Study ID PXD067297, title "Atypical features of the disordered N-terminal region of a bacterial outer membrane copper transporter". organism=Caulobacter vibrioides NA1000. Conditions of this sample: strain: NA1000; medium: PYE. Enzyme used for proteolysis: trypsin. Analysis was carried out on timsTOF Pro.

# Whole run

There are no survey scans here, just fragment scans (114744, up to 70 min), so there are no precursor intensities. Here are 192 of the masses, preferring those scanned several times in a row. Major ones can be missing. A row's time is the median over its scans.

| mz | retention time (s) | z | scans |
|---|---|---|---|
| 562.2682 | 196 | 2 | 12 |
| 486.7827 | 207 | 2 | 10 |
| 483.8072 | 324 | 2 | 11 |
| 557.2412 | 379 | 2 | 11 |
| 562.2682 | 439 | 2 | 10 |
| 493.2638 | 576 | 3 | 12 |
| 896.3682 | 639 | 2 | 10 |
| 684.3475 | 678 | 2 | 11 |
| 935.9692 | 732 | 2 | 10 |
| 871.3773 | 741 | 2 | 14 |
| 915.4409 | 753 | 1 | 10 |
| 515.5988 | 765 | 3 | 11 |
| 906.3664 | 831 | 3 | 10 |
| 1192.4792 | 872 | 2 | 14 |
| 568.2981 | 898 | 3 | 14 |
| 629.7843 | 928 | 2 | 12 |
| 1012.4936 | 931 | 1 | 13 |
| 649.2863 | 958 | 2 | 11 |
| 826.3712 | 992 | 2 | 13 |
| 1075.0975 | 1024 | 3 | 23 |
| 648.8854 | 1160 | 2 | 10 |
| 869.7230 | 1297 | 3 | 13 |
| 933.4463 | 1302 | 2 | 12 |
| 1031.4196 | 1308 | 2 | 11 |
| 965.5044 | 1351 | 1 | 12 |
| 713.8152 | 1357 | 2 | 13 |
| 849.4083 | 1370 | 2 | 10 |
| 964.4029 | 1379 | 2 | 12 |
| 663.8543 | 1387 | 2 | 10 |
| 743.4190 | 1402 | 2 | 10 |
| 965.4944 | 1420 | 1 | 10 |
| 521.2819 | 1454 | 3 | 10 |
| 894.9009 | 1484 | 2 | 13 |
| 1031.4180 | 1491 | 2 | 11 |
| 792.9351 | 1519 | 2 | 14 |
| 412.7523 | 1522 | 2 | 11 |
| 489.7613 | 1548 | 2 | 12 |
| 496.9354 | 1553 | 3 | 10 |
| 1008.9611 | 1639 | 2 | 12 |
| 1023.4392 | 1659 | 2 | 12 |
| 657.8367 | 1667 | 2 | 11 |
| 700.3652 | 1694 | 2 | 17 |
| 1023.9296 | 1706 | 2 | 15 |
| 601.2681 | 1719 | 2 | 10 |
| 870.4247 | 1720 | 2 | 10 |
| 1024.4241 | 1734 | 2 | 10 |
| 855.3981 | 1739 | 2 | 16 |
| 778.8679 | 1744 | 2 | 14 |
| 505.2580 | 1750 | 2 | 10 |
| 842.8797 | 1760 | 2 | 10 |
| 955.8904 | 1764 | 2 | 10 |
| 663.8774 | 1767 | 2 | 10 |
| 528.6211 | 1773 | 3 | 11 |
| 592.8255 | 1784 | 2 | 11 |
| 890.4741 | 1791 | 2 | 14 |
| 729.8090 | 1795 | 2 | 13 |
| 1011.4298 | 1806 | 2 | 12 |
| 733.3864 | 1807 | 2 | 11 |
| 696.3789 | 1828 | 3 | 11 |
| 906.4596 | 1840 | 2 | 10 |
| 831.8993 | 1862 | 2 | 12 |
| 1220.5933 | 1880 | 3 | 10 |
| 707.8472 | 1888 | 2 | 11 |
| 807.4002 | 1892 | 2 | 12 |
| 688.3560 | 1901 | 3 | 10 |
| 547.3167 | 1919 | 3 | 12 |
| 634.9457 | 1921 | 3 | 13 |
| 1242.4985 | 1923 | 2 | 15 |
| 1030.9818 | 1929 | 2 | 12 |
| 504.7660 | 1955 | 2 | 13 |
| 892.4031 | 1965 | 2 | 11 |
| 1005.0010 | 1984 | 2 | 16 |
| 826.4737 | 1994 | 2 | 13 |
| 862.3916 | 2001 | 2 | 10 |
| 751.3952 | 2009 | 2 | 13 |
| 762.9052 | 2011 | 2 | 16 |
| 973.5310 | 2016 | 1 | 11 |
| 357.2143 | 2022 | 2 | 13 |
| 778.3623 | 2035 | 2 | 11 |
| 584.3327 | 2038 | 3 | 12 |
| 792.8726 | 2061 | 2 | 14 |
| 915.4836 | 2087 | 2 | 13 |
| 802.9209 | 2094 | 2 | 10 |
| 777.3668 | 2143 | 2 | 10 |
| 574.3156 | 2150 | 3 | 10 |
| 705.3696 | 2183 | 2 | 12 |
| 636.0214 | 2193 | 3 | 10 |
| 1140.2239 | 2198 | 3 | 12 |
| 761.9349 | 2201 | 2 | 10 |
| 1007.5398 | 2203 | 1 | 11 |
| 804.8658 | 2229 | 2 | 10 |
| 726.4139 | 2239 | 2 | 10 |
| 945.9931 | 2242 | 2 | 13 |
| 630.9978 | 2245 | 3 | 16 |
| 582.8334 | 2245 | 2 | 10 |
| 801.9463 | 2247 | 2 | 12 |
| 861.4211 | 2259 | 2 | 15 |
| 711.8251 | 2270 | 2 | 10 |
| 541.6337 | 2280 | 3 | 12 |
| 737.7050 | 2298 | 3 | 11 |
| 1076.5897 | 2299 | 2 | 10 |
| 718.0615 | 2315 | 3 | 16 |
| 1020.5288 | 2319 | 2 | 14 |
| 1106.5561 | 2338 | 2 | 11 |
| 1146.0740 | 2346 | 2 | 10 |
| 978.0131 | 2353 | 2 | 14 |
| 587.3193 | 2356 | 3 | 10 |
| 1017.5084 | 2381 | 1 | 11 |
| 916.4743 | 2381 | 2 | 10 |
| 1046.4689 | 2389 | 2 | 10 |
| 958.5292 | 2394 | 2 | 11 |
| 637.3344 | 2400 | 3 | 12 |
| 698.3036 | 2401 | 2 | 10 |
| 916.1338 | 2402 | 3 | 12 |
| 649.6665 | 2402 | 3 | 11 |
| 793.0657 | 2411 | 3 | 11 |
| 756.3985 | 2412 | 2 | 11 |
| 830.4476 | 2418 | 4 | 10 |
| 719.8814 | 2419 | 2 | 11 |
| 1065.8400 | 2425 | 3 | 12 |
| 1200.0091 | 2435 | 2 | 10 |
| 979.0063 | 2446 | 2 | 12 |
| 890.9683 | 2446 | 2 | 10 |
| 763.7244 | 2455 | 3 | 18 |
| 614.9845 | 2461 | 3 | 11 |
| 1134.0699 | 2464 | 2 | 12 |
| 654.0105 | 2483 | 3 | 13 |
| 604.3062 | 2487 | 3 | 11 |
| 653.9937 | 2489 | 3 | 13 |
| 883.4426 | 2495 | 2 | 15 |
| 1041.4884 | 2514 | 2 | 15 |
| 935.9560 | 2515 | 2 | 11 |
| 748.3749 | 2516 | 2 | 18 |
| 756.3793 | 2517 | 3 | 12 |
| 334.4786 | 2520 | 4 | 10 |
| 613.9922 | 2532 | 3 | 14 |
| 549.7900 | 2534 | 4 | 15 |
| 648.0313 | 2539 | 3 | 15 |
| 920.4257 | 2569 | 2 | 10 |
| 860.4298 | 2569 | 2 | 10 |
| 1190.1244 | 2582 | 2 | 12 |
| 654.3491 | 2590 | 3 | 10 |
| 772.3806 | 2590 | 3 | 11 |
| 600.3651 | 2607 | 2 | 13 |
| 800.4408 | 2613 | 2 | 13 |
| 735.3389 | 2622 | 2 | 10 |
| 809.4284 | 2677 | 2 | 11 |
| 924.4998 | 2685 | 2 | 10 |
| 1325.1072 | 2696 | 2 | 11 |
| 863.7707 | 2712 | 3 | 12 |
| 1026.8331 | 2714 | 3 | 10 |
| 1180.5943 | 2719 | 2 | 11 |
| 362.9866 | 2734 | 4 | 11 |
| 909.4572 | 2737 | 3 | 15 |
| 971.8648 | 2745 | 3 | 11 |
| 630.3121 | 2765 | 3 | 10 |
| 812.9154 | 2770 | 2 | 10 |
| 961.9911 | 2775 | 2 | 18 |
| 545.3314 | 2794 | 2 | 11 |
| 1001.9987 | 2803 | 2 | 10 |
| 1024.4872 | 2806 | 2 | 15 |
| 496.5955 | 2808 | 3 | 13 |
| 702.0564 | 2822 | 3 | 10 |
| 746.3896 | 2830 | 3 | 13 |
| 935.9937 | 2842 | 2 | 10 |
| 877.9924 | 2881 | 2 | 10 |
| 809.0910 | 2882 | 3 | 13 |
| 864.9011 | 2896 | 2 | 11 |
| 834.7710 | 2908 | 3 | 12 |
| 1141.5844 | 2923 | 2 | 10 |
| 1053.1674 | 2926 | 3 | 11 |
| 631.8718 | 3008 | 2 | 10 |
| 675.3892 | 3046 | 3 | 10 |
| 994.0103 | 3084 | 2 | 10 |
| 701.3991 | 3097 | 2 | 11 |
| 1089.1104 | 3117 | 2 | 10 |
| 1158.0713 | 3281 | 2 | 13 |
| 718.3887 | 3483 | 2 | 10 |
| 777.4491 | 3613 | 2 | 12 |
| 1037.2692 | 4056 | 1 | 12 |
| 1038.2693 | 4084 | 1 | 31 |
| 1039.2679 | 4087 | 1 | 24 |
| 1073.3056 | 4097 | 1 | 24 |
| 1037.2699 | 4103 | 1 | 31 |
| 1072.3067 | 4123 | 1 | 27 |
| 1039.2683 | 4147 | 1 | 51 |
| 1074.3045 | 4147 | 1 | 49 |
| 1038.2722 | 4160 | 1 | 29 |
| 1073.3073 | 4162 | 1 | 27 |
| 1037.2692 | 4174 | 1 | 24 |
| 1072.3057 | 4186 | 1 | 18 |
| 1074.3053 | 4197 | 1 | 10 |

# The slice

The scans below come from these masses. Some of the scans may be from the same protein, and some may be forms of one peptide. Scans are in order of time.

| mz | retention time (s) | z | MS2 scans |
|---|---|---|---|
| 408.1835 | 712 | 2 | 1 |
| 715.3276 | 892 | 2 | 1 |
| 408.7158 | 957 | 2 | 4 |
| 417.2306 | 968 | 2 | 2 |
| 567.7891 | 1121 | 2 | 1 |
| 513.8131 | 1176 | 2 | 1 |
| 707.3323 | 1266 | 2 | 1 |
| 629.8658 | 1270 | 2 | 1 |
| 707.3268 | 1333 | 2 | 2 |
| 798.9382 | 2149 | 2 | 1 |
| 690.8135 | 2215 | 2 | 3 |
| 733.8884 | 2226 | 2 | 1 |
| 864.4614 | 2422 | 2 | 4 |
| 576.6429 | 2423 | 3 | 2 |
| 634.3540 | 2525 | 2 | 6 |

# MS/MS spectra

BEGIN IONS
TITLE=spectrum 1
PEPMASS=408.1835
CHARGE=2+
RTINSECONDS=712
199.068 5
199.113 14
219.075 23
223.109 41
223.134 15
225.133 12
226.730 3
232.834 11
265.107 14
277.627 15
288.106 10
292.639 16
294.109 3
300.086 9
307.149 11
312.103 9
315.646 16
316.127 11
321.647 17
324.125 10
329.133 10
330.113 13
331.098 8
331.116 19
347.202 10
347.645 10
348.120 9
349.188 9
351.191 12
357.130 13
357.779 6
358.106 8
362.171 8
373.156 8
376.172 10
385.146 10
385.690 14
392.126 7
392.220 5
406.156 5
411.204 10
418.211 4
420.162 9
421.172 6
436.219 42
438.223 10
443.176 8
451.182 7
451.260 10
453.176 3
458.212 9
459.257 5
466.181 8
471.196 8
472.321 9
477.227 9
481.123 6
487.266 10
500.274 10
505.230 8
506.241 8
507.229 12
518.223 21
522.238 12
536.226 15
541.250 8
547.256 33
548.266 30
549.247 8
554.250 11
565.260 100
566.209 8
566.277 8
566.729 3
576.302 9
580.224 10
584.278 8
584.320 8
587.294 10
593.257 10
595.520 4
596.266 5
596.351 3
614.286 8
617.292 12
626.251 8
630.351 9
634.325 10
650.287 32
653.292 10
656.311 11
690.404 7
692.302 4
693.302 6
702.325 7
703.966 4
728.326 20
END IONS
Candidate: SYESMAK, probability 95%
From: Membrane protein insertase YidC (yidC, B8H1E8)
Fragment assignments: y5 = 565.260, y4 = 436.219, a2 = 223.109, y5-H2O = 547.256, y6 = 728.326, int(ESM-H2O) = 330.113, int(ESM) = 348.120, y3 = 349.188, y4-H2O = 418.211

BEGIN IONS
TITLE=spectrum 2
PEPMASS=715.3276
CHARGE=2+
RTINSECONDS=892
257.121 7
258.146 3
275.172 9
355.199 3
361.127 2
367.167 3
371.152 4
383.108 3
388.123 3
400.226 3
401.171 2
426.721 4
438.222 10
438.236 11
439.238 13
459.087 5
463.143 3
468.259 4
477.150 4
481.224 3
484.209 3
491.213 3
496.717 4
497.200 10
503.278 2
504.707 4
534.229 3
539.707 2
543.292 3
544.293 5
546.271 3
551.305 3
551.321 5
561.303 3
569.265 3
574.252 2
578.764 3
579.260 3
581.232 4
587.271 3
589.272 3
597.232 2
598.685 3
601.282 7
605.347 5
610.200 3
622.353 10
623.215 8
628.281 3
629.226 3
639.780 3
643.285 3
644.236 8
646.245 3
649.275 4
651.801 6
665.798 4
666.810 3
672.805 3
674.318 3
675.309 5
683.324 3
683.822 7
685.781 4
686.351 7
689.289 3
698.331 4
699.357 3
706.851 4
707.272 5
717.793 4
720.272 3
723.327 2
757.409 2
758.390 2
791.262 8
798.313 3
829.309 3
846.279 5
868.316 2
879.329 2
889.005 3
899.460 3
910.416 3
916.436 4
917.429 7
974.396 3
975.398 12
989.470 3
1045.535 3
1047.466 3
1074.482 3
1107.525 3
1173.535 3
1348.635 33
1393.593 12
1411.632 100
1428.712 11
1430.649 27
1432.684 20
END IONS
Candidate: QQQEM[Oxidation]M[Oxidation]ALYQK, probability 99%
From: Membrane protein insertase YidC (yidC, B8H1E8)
Fragment assignments: b8-NH3 = 975.398, y3 = 438.236, b4-NH3 = 497.200, y5 = 622.353, y2 = 275.172, b5-NH3 = 644.236, b6-NH3 = 791.262, b2 = 257.121, y4 = 551.321, y7 = 916.436, b3-H2O = 367.167, p-CH4SO^2 = 683.324, y2-NH3 = 258.146, y9 = 1173.535, y9-NH3^2 = 578.764, y9^2 = 587.271, b8-H2O = 974.396, b7 = 879.329

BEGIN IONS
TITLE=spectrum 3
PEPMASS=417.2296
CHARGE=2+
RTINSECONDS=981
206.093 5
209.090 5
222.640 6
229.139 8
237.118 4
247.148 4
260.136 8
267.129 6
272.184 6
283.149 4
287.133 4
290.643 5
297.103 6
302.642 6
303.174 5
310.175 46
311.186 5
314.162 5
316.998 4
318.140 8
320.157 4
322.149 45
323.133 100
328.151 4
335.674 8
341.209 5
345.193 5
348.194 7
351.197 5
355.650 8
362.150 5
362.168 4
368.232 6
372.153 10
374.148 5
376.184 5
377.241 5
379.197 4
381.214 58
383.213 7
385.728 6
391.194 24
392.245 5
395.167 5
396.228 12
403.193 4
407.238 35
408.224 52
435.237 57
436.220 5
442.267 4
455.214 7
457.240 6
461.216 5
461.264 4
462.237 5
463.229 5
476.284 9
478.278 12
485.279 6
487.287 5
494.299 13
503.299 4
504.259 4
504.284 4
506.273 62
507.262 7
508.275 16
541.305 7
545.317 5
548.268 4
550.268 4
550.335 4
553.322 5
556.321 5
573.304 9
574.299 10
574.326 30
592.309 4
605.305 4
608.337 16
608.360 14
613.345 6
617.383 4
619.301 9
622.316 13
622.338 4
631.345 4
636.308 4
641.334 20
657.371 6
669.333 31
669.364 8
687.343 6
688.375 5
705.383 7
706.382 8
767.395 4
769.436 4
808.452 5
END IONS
Candidate: QPNLAYK, probability 99%
From: NADH-ubiquinone oxidoreductase subunit (CCNA_03718, A0A0H3CCA7)
Fragment assignments: b3-NH3 = 323.133, b5-H2O = 506.273, y3 = 381.214, b4-H2O = 435.237, p-H2O^2 = 408.224, y2 = 310.175, b3-H2O = 322.149, b6-H2O = 669.333, y5 = 608.337, y4 = 494.299, y4-H2O = 476.284, y6 = 705.383, b5-NH3 = 507.262, b6 = 687.343, y6-NH3 = 688.375, b2-NH3 = 209.090, b4-NH3 = 436.220

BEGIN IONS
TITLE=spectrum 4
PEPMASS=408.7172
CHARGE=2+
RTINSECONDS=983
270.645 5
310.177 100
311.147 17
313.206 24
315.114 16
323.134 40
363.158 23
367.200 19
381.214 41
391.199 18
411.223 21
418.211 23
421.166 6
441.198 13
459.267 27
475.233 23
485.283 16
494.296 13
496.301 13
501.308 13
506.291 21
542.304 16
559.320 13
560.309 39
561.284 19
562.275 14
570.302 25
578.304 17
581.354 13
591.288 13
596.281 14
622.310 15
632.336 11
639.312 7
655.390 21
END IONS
Against scan 3, the neutral mass is about 17.02 Da lighter. Recurring here: that scan's y2, y3 and y4.
Candidate: [Gln->pyro-Glu]-QPNLAYK, probability 95%
From: NADH-ubiquinone oxidoreductase subunit (CCNA_03718, A0A0H3CCA7)
Fragment assignments: y2 = 310.177, y3 = 381.214, b3 = 323.134, b4-H2O = 418.211, y4 = 494.296

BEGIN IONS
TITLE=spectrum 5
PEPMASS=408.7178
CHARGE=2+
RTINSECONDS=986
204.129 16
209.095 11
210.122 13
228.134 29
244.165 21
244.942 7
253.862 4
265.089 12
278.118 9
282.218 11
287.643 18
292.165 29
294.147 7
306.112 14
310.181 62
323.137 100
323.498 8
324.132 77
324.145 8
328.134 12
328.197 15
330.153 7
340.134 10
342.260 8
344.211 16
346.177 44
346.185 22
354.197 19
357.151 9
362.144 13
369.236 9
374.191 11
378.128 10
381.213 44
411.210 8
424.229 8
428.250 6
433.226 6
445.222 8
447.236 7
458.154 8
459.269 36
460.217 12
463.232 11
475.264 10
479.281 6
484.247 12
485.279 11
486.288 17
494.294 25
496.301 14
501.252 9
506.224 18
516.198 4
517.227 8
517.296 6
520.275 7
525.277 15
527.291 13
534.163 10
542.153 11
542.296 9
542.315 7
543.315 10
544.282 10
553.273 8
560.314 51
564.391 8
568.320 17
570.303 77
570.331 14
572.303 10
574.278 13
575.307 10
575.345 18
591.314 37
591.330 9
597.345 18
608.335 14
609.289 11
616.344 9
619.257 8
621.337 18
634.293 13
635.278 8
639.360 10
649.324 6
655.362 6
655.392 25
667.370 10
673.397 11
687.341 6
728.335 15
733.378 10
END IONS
The same precursor as scan 4 and at about the same time. The peaks in common include scan 4's b3, y2, y3 and y4.
Candidate: [Gln->pyro-Glu]-QPNLAYK, probability 95%
From: NADH-ubiquinone oxidoreductase subunit (CCNA_03718, A0A0H3CCA7)
Fragment assignments: b3 = 323.137, y2 = 310.181, y3 = 381.213, y5-NH3 = 591.314, y2-H2O = 292.165, y4 = 494.294, b3-NH3 = 306.112, y5 = 608.335, b2 = 209.095
Likely interfering peptide: GSITINGR (2+), giving y3 = 346.185, y4 = 459.269, y5 = 560.314, y6 = 673.397

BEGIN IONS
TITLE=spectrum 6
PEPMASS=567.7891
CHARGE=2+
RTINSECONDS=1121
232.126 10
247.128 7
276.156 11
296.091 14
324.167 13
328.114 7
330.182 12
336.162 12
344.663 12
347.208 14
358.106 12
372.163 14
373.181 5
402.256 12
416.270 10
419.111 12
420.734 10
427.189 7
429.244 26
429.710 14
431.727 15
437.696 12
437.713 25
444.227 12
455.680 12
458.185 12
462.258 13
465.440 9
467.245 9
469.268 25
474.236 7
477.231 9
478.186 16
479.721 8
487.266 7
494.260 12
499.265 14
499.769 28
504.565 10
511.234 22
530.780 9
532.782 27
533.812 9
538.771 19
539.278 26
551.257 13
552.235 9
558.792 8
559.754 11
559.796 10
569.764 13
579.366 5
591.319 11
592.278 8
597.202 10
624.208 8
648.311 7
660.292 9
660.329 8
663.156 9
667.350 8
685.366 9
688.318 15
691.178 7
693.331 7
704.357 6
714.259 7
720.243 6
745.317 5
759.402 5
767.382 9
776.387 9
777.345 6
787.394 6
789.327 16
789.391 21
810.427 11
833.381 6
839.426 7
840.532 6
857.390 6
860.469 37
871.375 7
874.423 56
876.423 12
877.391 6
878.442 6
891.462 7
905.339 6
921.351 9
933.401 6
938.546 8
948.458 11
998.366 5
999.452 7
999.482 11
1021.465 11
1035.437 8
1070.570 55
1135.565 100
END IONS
Candidate: FLSVHTM[Oxidation]GAR, probability 99%
From: NADH-ubiquinone oxidoreductase subunit (CCNA_03718, A0A0H3CCA7)
Fragment assignments: y8 = 874.423, b4-H2O = 429.244, y8^2 = 437.713, y6 = 688.318, y5 = 551.257, y9-CH4SO^2 = 462.258, y9^2 = 494.260, b3-H2O = 330.182, y6^2 = 344.663, b6 = 685.366, b6-H2O = 667.350, p-H2O^2 = 558.792, y8-NH3 = 857.390, y7 = 787.394

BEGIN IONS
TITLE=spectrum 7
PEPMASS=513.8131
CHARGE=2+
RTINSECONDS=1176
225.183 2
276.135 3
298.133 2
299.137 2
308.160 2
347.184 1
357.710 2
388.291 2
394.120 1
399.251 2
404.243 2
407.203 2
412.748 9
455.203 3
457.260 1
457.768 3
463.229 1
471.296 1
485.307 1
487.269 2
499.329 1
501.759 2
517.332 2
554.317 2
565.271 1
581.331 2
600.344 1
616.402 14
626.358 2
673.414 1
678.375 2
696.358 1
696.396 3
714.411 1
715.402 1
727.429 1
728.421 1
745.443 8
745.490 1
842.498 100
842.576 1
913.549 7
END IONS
Candidate: IAPEVEKLK, probability 99%
From: Membrane protein insertase YidC (yidC, B8H1E8)
Fragment assignments: y7 = 842.498, y5 = 616.402, y7-H2O^2 = 412.748, y6 = 745.443, int(PEVEKL) = 696.396, y4 = 517.332, y3 = 388.291, y6-NH3 = 728.421, y4-H2O = 499.329, y6-H2O = 727.429

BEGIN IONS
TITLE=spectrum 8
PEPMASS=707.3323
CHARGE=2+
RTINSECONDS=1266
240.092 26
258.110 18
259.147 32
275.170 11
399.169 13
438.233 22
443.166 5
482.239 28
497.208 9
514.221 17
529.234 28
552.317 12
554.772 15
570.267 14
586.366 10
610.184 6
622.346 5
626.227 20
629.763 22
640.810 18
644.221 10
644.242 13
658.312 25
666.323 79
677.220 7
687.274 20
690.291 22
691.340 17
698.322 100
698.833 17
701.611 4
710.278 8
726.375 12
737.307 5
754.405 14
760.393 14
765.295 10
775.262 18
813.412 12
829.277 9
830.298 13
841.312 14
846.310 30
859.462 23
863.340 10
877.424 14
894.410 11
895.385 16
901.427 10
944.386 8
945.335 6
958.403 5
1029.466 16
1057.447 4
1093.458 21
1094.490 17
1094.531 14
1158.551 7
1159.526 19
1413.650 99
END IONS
Compared with scan 2, this peptide measures about 15.99 Da lighter. Recurring here: that scan's y2, y3 and y5. Shifted by that mass: that scan's b7 to 863.340.
Candidate: QQQEM[Oxidation]MALYQK, probability 80%; or QQQEMM[Oxidation]ALYQK, probability 20%
The fragments leave the site open.
From: Membrane protein insertase YidC (yidC, B8H1E8)
Fragment assignments for the leading candidate: p-H2O^2 = 698.322, p = 1413.650, b7-NH3 = 846.310, b2-NH3 = 240.092, y3 = 438.233, b6-NH3 = 775.262, b4 = 514.221, y8 = 1029.466, y9-H2O^2 = 570.267, b5-NH3 = 644.242, y2 = 275.170, b7 = 863.340, y5 = 622.346, b8-H2O = 958.403

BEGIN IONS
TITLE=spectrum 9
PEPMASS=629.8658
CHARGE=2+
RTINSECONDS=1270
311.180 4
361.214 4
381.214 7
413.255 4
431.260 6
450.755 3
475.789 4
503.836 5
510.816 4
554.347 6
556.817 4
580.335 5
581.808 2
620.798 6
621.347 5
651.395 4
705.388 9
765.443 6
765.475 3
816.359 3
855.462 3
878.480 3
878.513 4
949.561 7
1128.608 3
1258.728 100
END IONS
Against scan 5, this peptide measures about 442.30 Da heavier. Shared peaks include scan 5's y3. Moved by the same mass: scan 5's b2 to 651.395 (b6 here), b3 to 765.443 (b7 here).
Candidate: VAVRQPNLAYK, probability 99%
From: NADH-ubiquinone oxidoreductase subunit (CCNA_03718, A0A0H3CCA7)
Fragment assignments: p = 1258.728, y6 = 705.388, b9 = 949.561, y3 = 381.214, b7 = 765.443, b5 = 554.347, y10^2 = 580.335, p-NH3^2 = 621.347, b6 = 651.395, b10^2 = 556.817, b8 = 878.513

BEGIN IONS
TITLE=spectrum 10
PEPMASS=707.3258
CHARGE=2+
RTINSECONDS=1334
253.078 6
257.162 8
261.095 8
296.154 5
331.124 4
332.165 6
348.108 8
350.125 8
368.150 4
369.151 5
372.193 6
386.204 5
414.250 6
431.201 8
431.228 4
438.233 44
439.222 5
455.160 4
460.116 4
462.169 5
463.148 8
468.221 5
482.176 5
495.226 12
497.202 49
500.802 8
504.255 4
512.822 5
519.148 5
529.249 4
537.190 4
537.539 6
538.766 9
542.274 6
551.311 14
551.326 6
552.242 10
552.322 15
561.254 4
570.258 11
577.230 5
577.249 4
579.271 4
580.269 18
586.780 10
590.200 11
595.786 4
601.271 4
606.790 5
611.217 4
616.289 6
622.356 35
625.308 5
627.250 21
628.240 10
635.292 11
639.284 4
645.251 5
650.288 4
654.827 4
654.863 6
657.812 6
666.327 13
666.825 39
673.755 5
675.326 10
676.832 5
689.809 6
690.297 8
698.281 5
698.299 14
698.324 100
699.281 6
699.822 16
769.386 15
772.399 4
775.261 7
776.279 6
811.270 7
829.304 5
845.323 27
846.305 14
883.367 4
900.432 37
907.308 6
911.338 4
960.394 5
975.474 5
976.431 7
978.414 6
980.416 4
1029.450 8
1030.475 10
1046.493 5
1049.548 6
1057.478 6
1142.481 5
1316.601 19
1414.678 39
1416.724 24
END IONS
Compared with scan 2, the neutral mass is about 16.00 Da lighter. Shared peaks include that scan's y3, y4 and y5. Moved by the same mass, divided by the ion's charge: scan 2's y7 to 900.432, y9^2 to 579.271.
Candidate: QQQEMM[Oxidation]ALYQK, probability 99%
From: Membrane protein insertase YidC (yidC, B8H1E8)
Fragment assignments: p-H2O^2 = 698.324, b4-NH3 = 497.202, y3 = 438.233, y7 = 900.432, y5 = 622.356, b7-H2O = 845.323, b5-H2O = 627.250, y6 = 769.386, b7-NH3 = 846.305, int(M[Oxidation]ALY) = 495.226, y9-H2O^2 = 570.258, b5-NH3 = 628.240, p-CH4SO^2 = 675.326, y2-H2O = 257.162, b6-NH3 = 775.261, b8 = 976.431, y4 = 551.326, int(M[Oxidation]AL) = 332.165, y9^2 = 579.271, b3-NH3 = 368.150

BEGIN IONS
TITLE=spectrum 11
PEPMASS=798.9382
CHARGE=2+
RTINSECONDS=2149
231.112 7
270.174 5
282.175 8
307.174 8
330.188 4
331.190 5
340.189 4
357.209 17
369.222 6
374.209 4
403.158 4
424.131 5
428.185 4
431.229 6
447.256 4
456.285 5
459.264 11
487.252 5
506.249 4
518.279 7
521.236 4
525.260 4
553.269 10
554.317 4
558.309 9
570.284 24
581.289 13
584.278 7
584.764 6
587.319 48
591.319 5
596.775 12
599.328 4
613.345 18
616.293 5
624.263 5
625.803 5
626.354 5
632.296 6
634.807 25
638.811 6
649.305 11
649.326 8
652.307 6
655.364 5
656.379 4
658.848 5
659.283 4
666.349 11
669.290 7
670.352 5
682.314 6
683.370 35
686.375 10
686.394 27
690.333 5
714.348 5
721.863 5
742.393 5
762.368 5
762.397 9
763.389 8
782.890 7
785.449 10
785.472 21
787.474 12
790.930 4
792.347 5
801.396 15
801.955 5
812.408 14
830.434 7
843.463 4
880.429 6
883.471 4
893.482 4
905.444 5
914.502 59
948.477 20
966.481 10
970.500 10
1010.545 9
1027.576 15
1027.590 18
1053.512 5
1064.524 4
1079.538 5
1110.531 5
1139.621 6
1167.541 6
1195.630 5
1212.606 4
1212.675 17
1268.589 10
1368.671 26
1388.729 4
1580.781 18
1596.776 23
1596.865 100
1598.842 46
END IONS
Candidate: LGDVGQIEVVQANVR, probability 99%
From: NADH-ubiquinone oxidoreductase subunit (CCNA_03718, A0A0H3CCA7)
Fragment assignments: p = 1596.865, y8 = 914.502, y5 = 587.319, b7 = 683.370, y6 = 686.394, b6 = 570.284, y7 = 785.472, y9 = 1027.590, y11 = 1212.675, b8 = 812.408, y4 = 459.264, b7-NH3 = 666.349, b6-NH3 = 553.269, b10 = 1010.545, y14^2 = 742.393, y11-NH3 = 1195.630, b9-H2O = 893.482, y12^2 = 656.379

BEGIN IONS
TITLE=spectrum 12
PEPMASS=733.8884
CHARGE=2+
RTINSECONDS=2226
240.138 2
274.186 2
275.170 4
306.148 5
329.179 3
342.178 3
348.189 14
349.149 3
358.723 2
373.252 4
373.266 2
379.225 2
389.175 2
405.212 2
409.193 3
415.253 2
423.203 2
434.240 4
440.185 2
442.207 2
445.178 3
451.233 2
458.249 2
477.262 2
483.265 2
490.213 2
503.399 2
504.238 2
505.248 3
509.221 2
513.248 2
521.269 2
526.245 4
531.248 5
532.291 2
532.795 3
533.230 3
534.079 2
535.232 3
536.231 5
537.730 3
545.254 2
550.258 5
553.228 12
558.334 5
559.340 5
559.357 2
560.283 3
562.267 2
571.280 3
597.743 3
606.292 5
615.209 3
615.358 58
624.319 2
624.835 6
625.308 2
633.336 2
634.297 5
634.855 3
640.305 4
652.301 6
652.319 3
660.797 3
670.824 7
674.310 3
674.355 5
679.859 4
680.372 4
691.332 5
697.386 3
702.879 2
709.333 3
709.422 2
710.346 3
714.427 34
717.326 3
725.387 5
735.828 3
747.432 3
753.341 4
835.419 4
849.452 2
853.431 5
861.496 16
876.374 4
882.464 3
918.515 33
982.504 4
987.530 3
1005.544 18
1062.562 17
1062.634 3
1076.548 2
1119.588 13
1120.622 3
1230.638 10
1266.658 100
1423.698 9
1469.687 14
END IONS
Candidate: TVFGGSGFVGGQVVR, probability 99%
From: NADH-ubiquinone oxidoreductase subunit (CCNA_03718, A0A0H3CCA7)
Fragment assignments: y13 = 1266.658, y6 = 615.358, y7 = 714.427, y9 = 918.515, y10 = 1005.544, y11 = 1062.562, y8 = 861.496, b3 = 348.189, y12 = 1119.588, y13-H2O^2 = 624.835, p-NH3^2 = 725.387, b6-H2O = 531.248, y5 = 558.334, b7 = 606.292, y14-H2O^2 = 674.355, y3 = 373.252, int(FGGS) = 349.149, int(VGGQ) = 342.178, y10-H2O = 987.530, y7-NH3 = 697.386, y2 = 274.186, b4 = 405.212, y13-NH3^2 = 625.308

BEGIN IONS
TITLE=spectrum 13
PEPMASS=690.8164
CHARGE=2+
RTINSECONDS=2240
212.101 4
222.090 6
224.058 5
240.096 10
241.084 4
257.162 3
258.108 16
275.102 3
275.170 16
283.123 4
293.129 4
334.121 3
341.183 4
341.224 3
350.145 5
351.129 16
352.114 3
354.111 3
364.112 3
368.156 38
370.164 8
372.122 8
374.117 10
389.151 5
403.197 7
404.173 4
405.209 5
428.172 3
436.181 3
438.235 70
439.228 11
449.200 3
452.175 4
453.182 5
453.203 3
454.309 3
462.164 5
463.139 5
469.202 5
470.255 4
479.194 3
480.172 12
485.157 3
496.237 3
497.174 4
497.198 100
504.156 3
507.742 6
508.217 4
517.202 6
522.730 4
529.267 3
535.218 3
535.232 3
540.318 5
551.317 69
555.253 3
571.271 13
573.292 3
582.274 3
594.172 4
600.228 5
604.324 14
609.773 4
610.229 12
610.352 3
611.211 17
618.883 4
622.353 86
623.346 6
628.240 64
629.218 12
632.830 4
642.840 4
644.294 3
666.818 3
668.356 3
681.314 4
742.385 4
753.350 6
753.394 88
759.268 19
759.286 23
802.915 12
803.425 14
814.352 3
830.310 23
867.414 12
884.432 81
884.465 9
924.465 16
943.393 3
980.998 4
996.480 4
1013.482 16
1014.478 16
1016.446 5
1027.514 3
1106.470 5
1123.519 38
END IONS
Against scan 10, this peptide measures about 33.02 Da lighter. Recurring here: scan 10's y3, y4 and y5. Shifted by that mass: that scan's b8 to 943.393.
Candidate: [Gln->pyro-Glu]-QQQEMMALYQK, probability 99%
From: Membrane protein insertase YidC (yidC, B8H1E8)
Fragment assignments: b4 = 497.198, y6 = 753.394, y5 = 622.353, y7 = 884.432, y3 = 438.235, y4 = 551.317, b5 = 628.240, b3 = 368.156, y9-H2O = 1123.519, b6 = 759.286, b7 = 830.310, b5-NH3 = 611.211, int(QE) = 258.108, b3-NH3 = 351.129, y8 M+1 = 1014.478, y8 = 1013.482, y2 = 275.170, y9^2 = 571.271, b4-NH3 = 480.172, y7-NH3 = 867.414, b5-H2O = 610.229, b2 = 240.096, int(QQEM) = 517.202, b2-H2O = 222.090, b9 = 1106.470, b3-H2O = 350.145, int(QEM) = 389.151, int(LYQ) = 405.209, a4 = 469.202, a2 = 212.101, b8 = 943.393, b4-H2O = 479.194, y2-H2O = 257.162

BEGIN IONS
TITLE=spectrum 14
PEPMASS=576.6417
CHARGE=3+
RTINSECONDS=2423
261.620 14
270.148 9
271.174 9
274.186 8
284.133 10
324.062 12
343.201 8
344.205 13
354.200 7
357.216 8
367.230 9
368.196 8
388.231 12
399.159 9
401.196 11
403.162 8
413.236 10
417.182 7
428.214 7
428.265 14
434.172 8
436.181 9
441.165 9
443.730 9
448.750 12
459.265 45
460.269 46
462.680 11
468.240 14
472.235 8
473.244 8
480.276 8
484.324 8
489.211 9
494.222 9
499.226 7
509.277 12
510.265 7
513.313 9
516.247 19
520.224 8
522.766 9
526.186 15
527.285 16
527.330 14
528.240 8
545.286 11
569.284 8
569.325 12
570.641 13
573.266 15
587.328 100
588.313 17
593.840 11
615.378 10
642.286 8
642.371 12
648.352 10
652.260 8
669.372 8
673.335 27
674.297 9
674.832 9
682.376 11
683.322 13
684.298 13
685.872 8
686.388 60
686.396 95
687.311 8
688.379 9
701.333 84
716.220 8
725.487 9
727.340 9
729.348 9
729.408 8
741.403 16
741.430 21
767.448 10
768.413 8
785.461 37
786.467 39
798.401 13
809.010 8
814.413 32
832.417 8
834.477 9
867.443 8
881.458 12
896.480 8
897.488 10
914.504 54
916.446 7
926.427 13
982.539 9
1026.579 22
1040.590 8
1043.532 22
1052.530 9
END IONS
Compared with scan 11, the neutral mass is about 131.04 Da heavier. The peaks in common include scan 11's y4, y5, y6, y7 and y8. Shifted by that mass: scan 11's b6 to 701.333 (b7 here), b7 to 814.413 (b8 here).
Candidate: MLGDVGQIEVVQANVR, probability 99%
From: NADH-ubiquinone oxidoreductase subunit (CCNA_03718, A0A0H3CCA7)
Fragment assignments: y5 = 587.328, y6 = 686.396, b7 = 701.333, y8 = 914.504, y4 = 459.265, y7 = 785.461, b8 = 814.413, a7 = 673.335, b5 = 516.247, b6 = 573.266, b7-H2O = 683.322, p-H2O^3 = 570.641, b9-NH3 = 926.427, b7-NH3 = 684.298, y10-H2O^2 = 569.325, y3 = 388.231, y8-H2O^2 = 448.750, y8-NH3 = 897.488, y6-NH3 = 669.372, y8-H2O = 896.480, y2 = 274.186, b4 = 417.182, int(GQIE) = 428.214

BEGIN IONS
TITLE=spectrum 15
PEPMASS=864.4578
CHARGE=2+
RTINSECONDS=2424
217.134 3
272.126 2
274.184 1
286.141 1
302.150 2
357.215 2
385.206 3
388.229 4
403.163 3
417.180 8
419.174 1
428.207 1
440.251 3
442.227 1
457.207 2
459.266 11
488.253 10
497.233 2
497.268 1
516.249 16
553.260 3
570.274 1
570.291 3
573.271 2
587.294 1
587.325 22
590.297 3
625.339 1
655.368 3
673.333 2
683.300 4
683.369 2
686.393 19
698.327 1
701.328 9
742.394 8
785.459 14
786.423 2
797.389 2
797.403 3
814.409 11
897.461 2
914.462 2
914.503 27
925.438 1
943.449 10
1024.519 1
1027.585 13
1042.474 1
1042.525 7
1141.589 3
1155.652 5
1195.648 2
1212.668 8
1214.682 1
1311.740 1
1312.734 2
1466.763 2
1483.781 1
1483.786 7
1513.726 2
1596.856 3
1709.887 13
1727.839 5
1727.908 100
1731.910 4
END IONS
The same neutral mass as scan 14, at another charge and at about the same time. The peaks in common include that scan's b8, y2, y3, y4, y5, y6, y7 and y8.
Candidate: MLGDVGQIEVVQANVR, probability 99%
From: NADH-ubiquinone oxidoreductase subunit (CCNA_03718, A0A0H3CCA7)
Fragment assignments: p = 1727.908, y8 = 914.503, y5 = 587.325, y6 = 686.393, b5 = 516.249, y7 = 785.459, y9 = 1027.585, b8 = 814.409, y4 = 459.266, b9 = 943.449, a5 = 488.253, b7 = 701.328, b4 = 417.180, y14^2 = 742.394, y11 = 1212.668, y14 = 1483.786, b10 = 1042.525, y10 = 1155.652, y3 = 388.229, y15 = 1596.856, int(LGDV) = 385.206, b11 = 1141.589, a2 = 217.134, b6 = 573.271, a7 = 673.333, b8-NH3 = 797.389, y11-NH3 = 1195.648, y14-NH3 = 1466.763, b3 = 302.150, y2 = 274.184, int(LGD) = 286.141, y12 = 1311.740, b9-H2O = 925.438, b10-H2O = 1024.519

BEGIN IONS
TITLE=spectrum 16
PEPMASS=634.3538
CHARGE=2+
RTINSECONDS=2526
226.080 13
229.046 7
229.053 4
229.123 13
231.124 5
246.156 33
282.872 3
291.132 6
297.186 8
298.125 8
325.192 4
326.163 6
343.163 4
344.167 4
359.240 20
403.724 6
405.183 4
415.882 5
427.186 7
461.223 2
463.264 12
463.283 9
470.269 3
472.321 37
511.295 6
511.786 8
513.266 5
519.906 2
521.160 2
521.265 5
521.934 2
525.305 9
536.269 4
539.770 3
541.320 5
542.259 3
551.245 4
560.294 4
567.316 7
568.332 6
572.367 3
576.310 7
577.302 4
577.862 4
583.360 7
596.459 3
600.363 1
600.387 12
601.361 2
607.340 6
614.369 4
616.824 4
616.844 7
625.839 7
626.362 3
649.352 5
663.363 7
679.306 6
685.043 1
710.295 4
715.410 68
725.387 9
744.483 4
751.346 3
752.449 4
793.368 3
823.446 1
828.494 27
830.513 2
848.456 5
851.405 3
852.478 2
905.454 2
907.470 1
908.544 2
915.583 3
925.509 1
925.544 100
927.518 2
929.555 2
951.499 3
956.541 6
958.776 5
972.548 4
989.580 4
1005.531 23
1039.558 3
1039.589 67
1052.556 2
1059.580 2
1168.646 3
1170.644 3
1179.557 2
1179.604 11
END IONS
Candidate: VENPIDQIIAR, probability 99%
From: Membrane protein insertase YidC (yidC, B8H1E8)
Fragment assignments: y8 = 925.544, y6 = 715.410, y9 = 1039.589, y4 = 472.321, y2 = 246.156, y7 = 828.494, b9-NH3 = 1005.531, y3 = 359.240, b2 = 229.123, y5 = 600.387, y8^2 = 463.283, y9-NH3^2 = 511.786, y10-NH3^2 = 576.310, int(PIDQI) = 567.316, y5-NH3 = 583.360, p-NH3^2 = 625.839, y9-H2O^2 = 511.295, b5-NH3 = 536.269, b3 = 343.163, y10 = 1168.646

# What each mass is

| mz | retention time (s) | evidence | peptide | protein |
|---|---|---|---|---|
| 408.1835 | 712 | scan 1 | SYESMAK | yidC |
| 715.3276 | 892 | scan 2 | QQQEM[Oxidation]M[Oxidation]ALYQK | yidC |
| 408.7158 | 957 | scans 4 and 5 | [Gln->pyro-Glu]-QPNLAYK | NADH-ubiquinone oxidoreductase subunit (A0A0H3CCA7) |
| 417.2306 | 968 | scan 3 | QPNLAYK | NADH-ubiquinone oxidoreductase subunit (A0A0H3CCA7) |
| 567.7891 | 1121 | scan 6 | FLSVHTM[Oxidation]GAR | NADH-ubiquinone oxidoreductase subunit (A0A0H3CCA7) |
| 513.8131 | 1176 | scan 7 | IAPEVEKLK | yidC |
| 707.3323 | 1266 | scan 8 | QQQEM[Oxidation]MALYQK (site uncertain) | yidC |
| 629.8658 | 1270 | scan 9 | VAVRQPNLAYK | NADH-ubiquinone oxidoreductase subunit (A0A0H3CCA7) |
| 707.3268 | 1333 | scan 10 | QQQEMM[Oxidation]ALYQK | yidC |
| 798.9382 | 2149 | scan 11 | LGDVGQIEVVQANVR | NADH-ubiquinone oxidoreductase subunit (A0A0H3CCA7) |
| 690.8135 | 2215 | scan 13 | [Gln->pyro-Glu]-QQQEMMALYQK | yidC |
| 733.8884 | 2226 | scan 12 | TVFGGSGFVGGQVVR | NADH-ubiquinone oxidoreductase subunit (A0A0H3CCA7) |
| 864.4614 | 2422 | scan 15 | MLGDVGQIEVVQANVR | NADH-ubiquinone oxidoreductase subunit (A0A0H3CCA7) |
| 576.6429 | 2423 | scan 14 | MLGDVGQIEVVQANVR | NADH-ubiquinone oxidoreductase subunit (A0A0H3CCA7) |
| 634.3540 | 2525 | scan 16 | VENPIDQIIAR | yidC |

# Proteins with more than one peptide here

- Scans 1, 2, 7, 8, 10, 13 and 16: 4 peptides of Membrane protein insertase YidC (yidC, B8H1E8). These scans cover residues 410-416, 420-428, 438-448 and 596-606 of its 615 residues.
- Scans 3, 4, 5, 6, 9, 11, 12, 14 and 15: 6 peptides of NADH-ubiquinone oxidoreductase subunit (CCNA_03718, A0A0H3CCA7). These scans cover residues 6-20, 31-41, 44-59 and 89-98 of its 319 residues.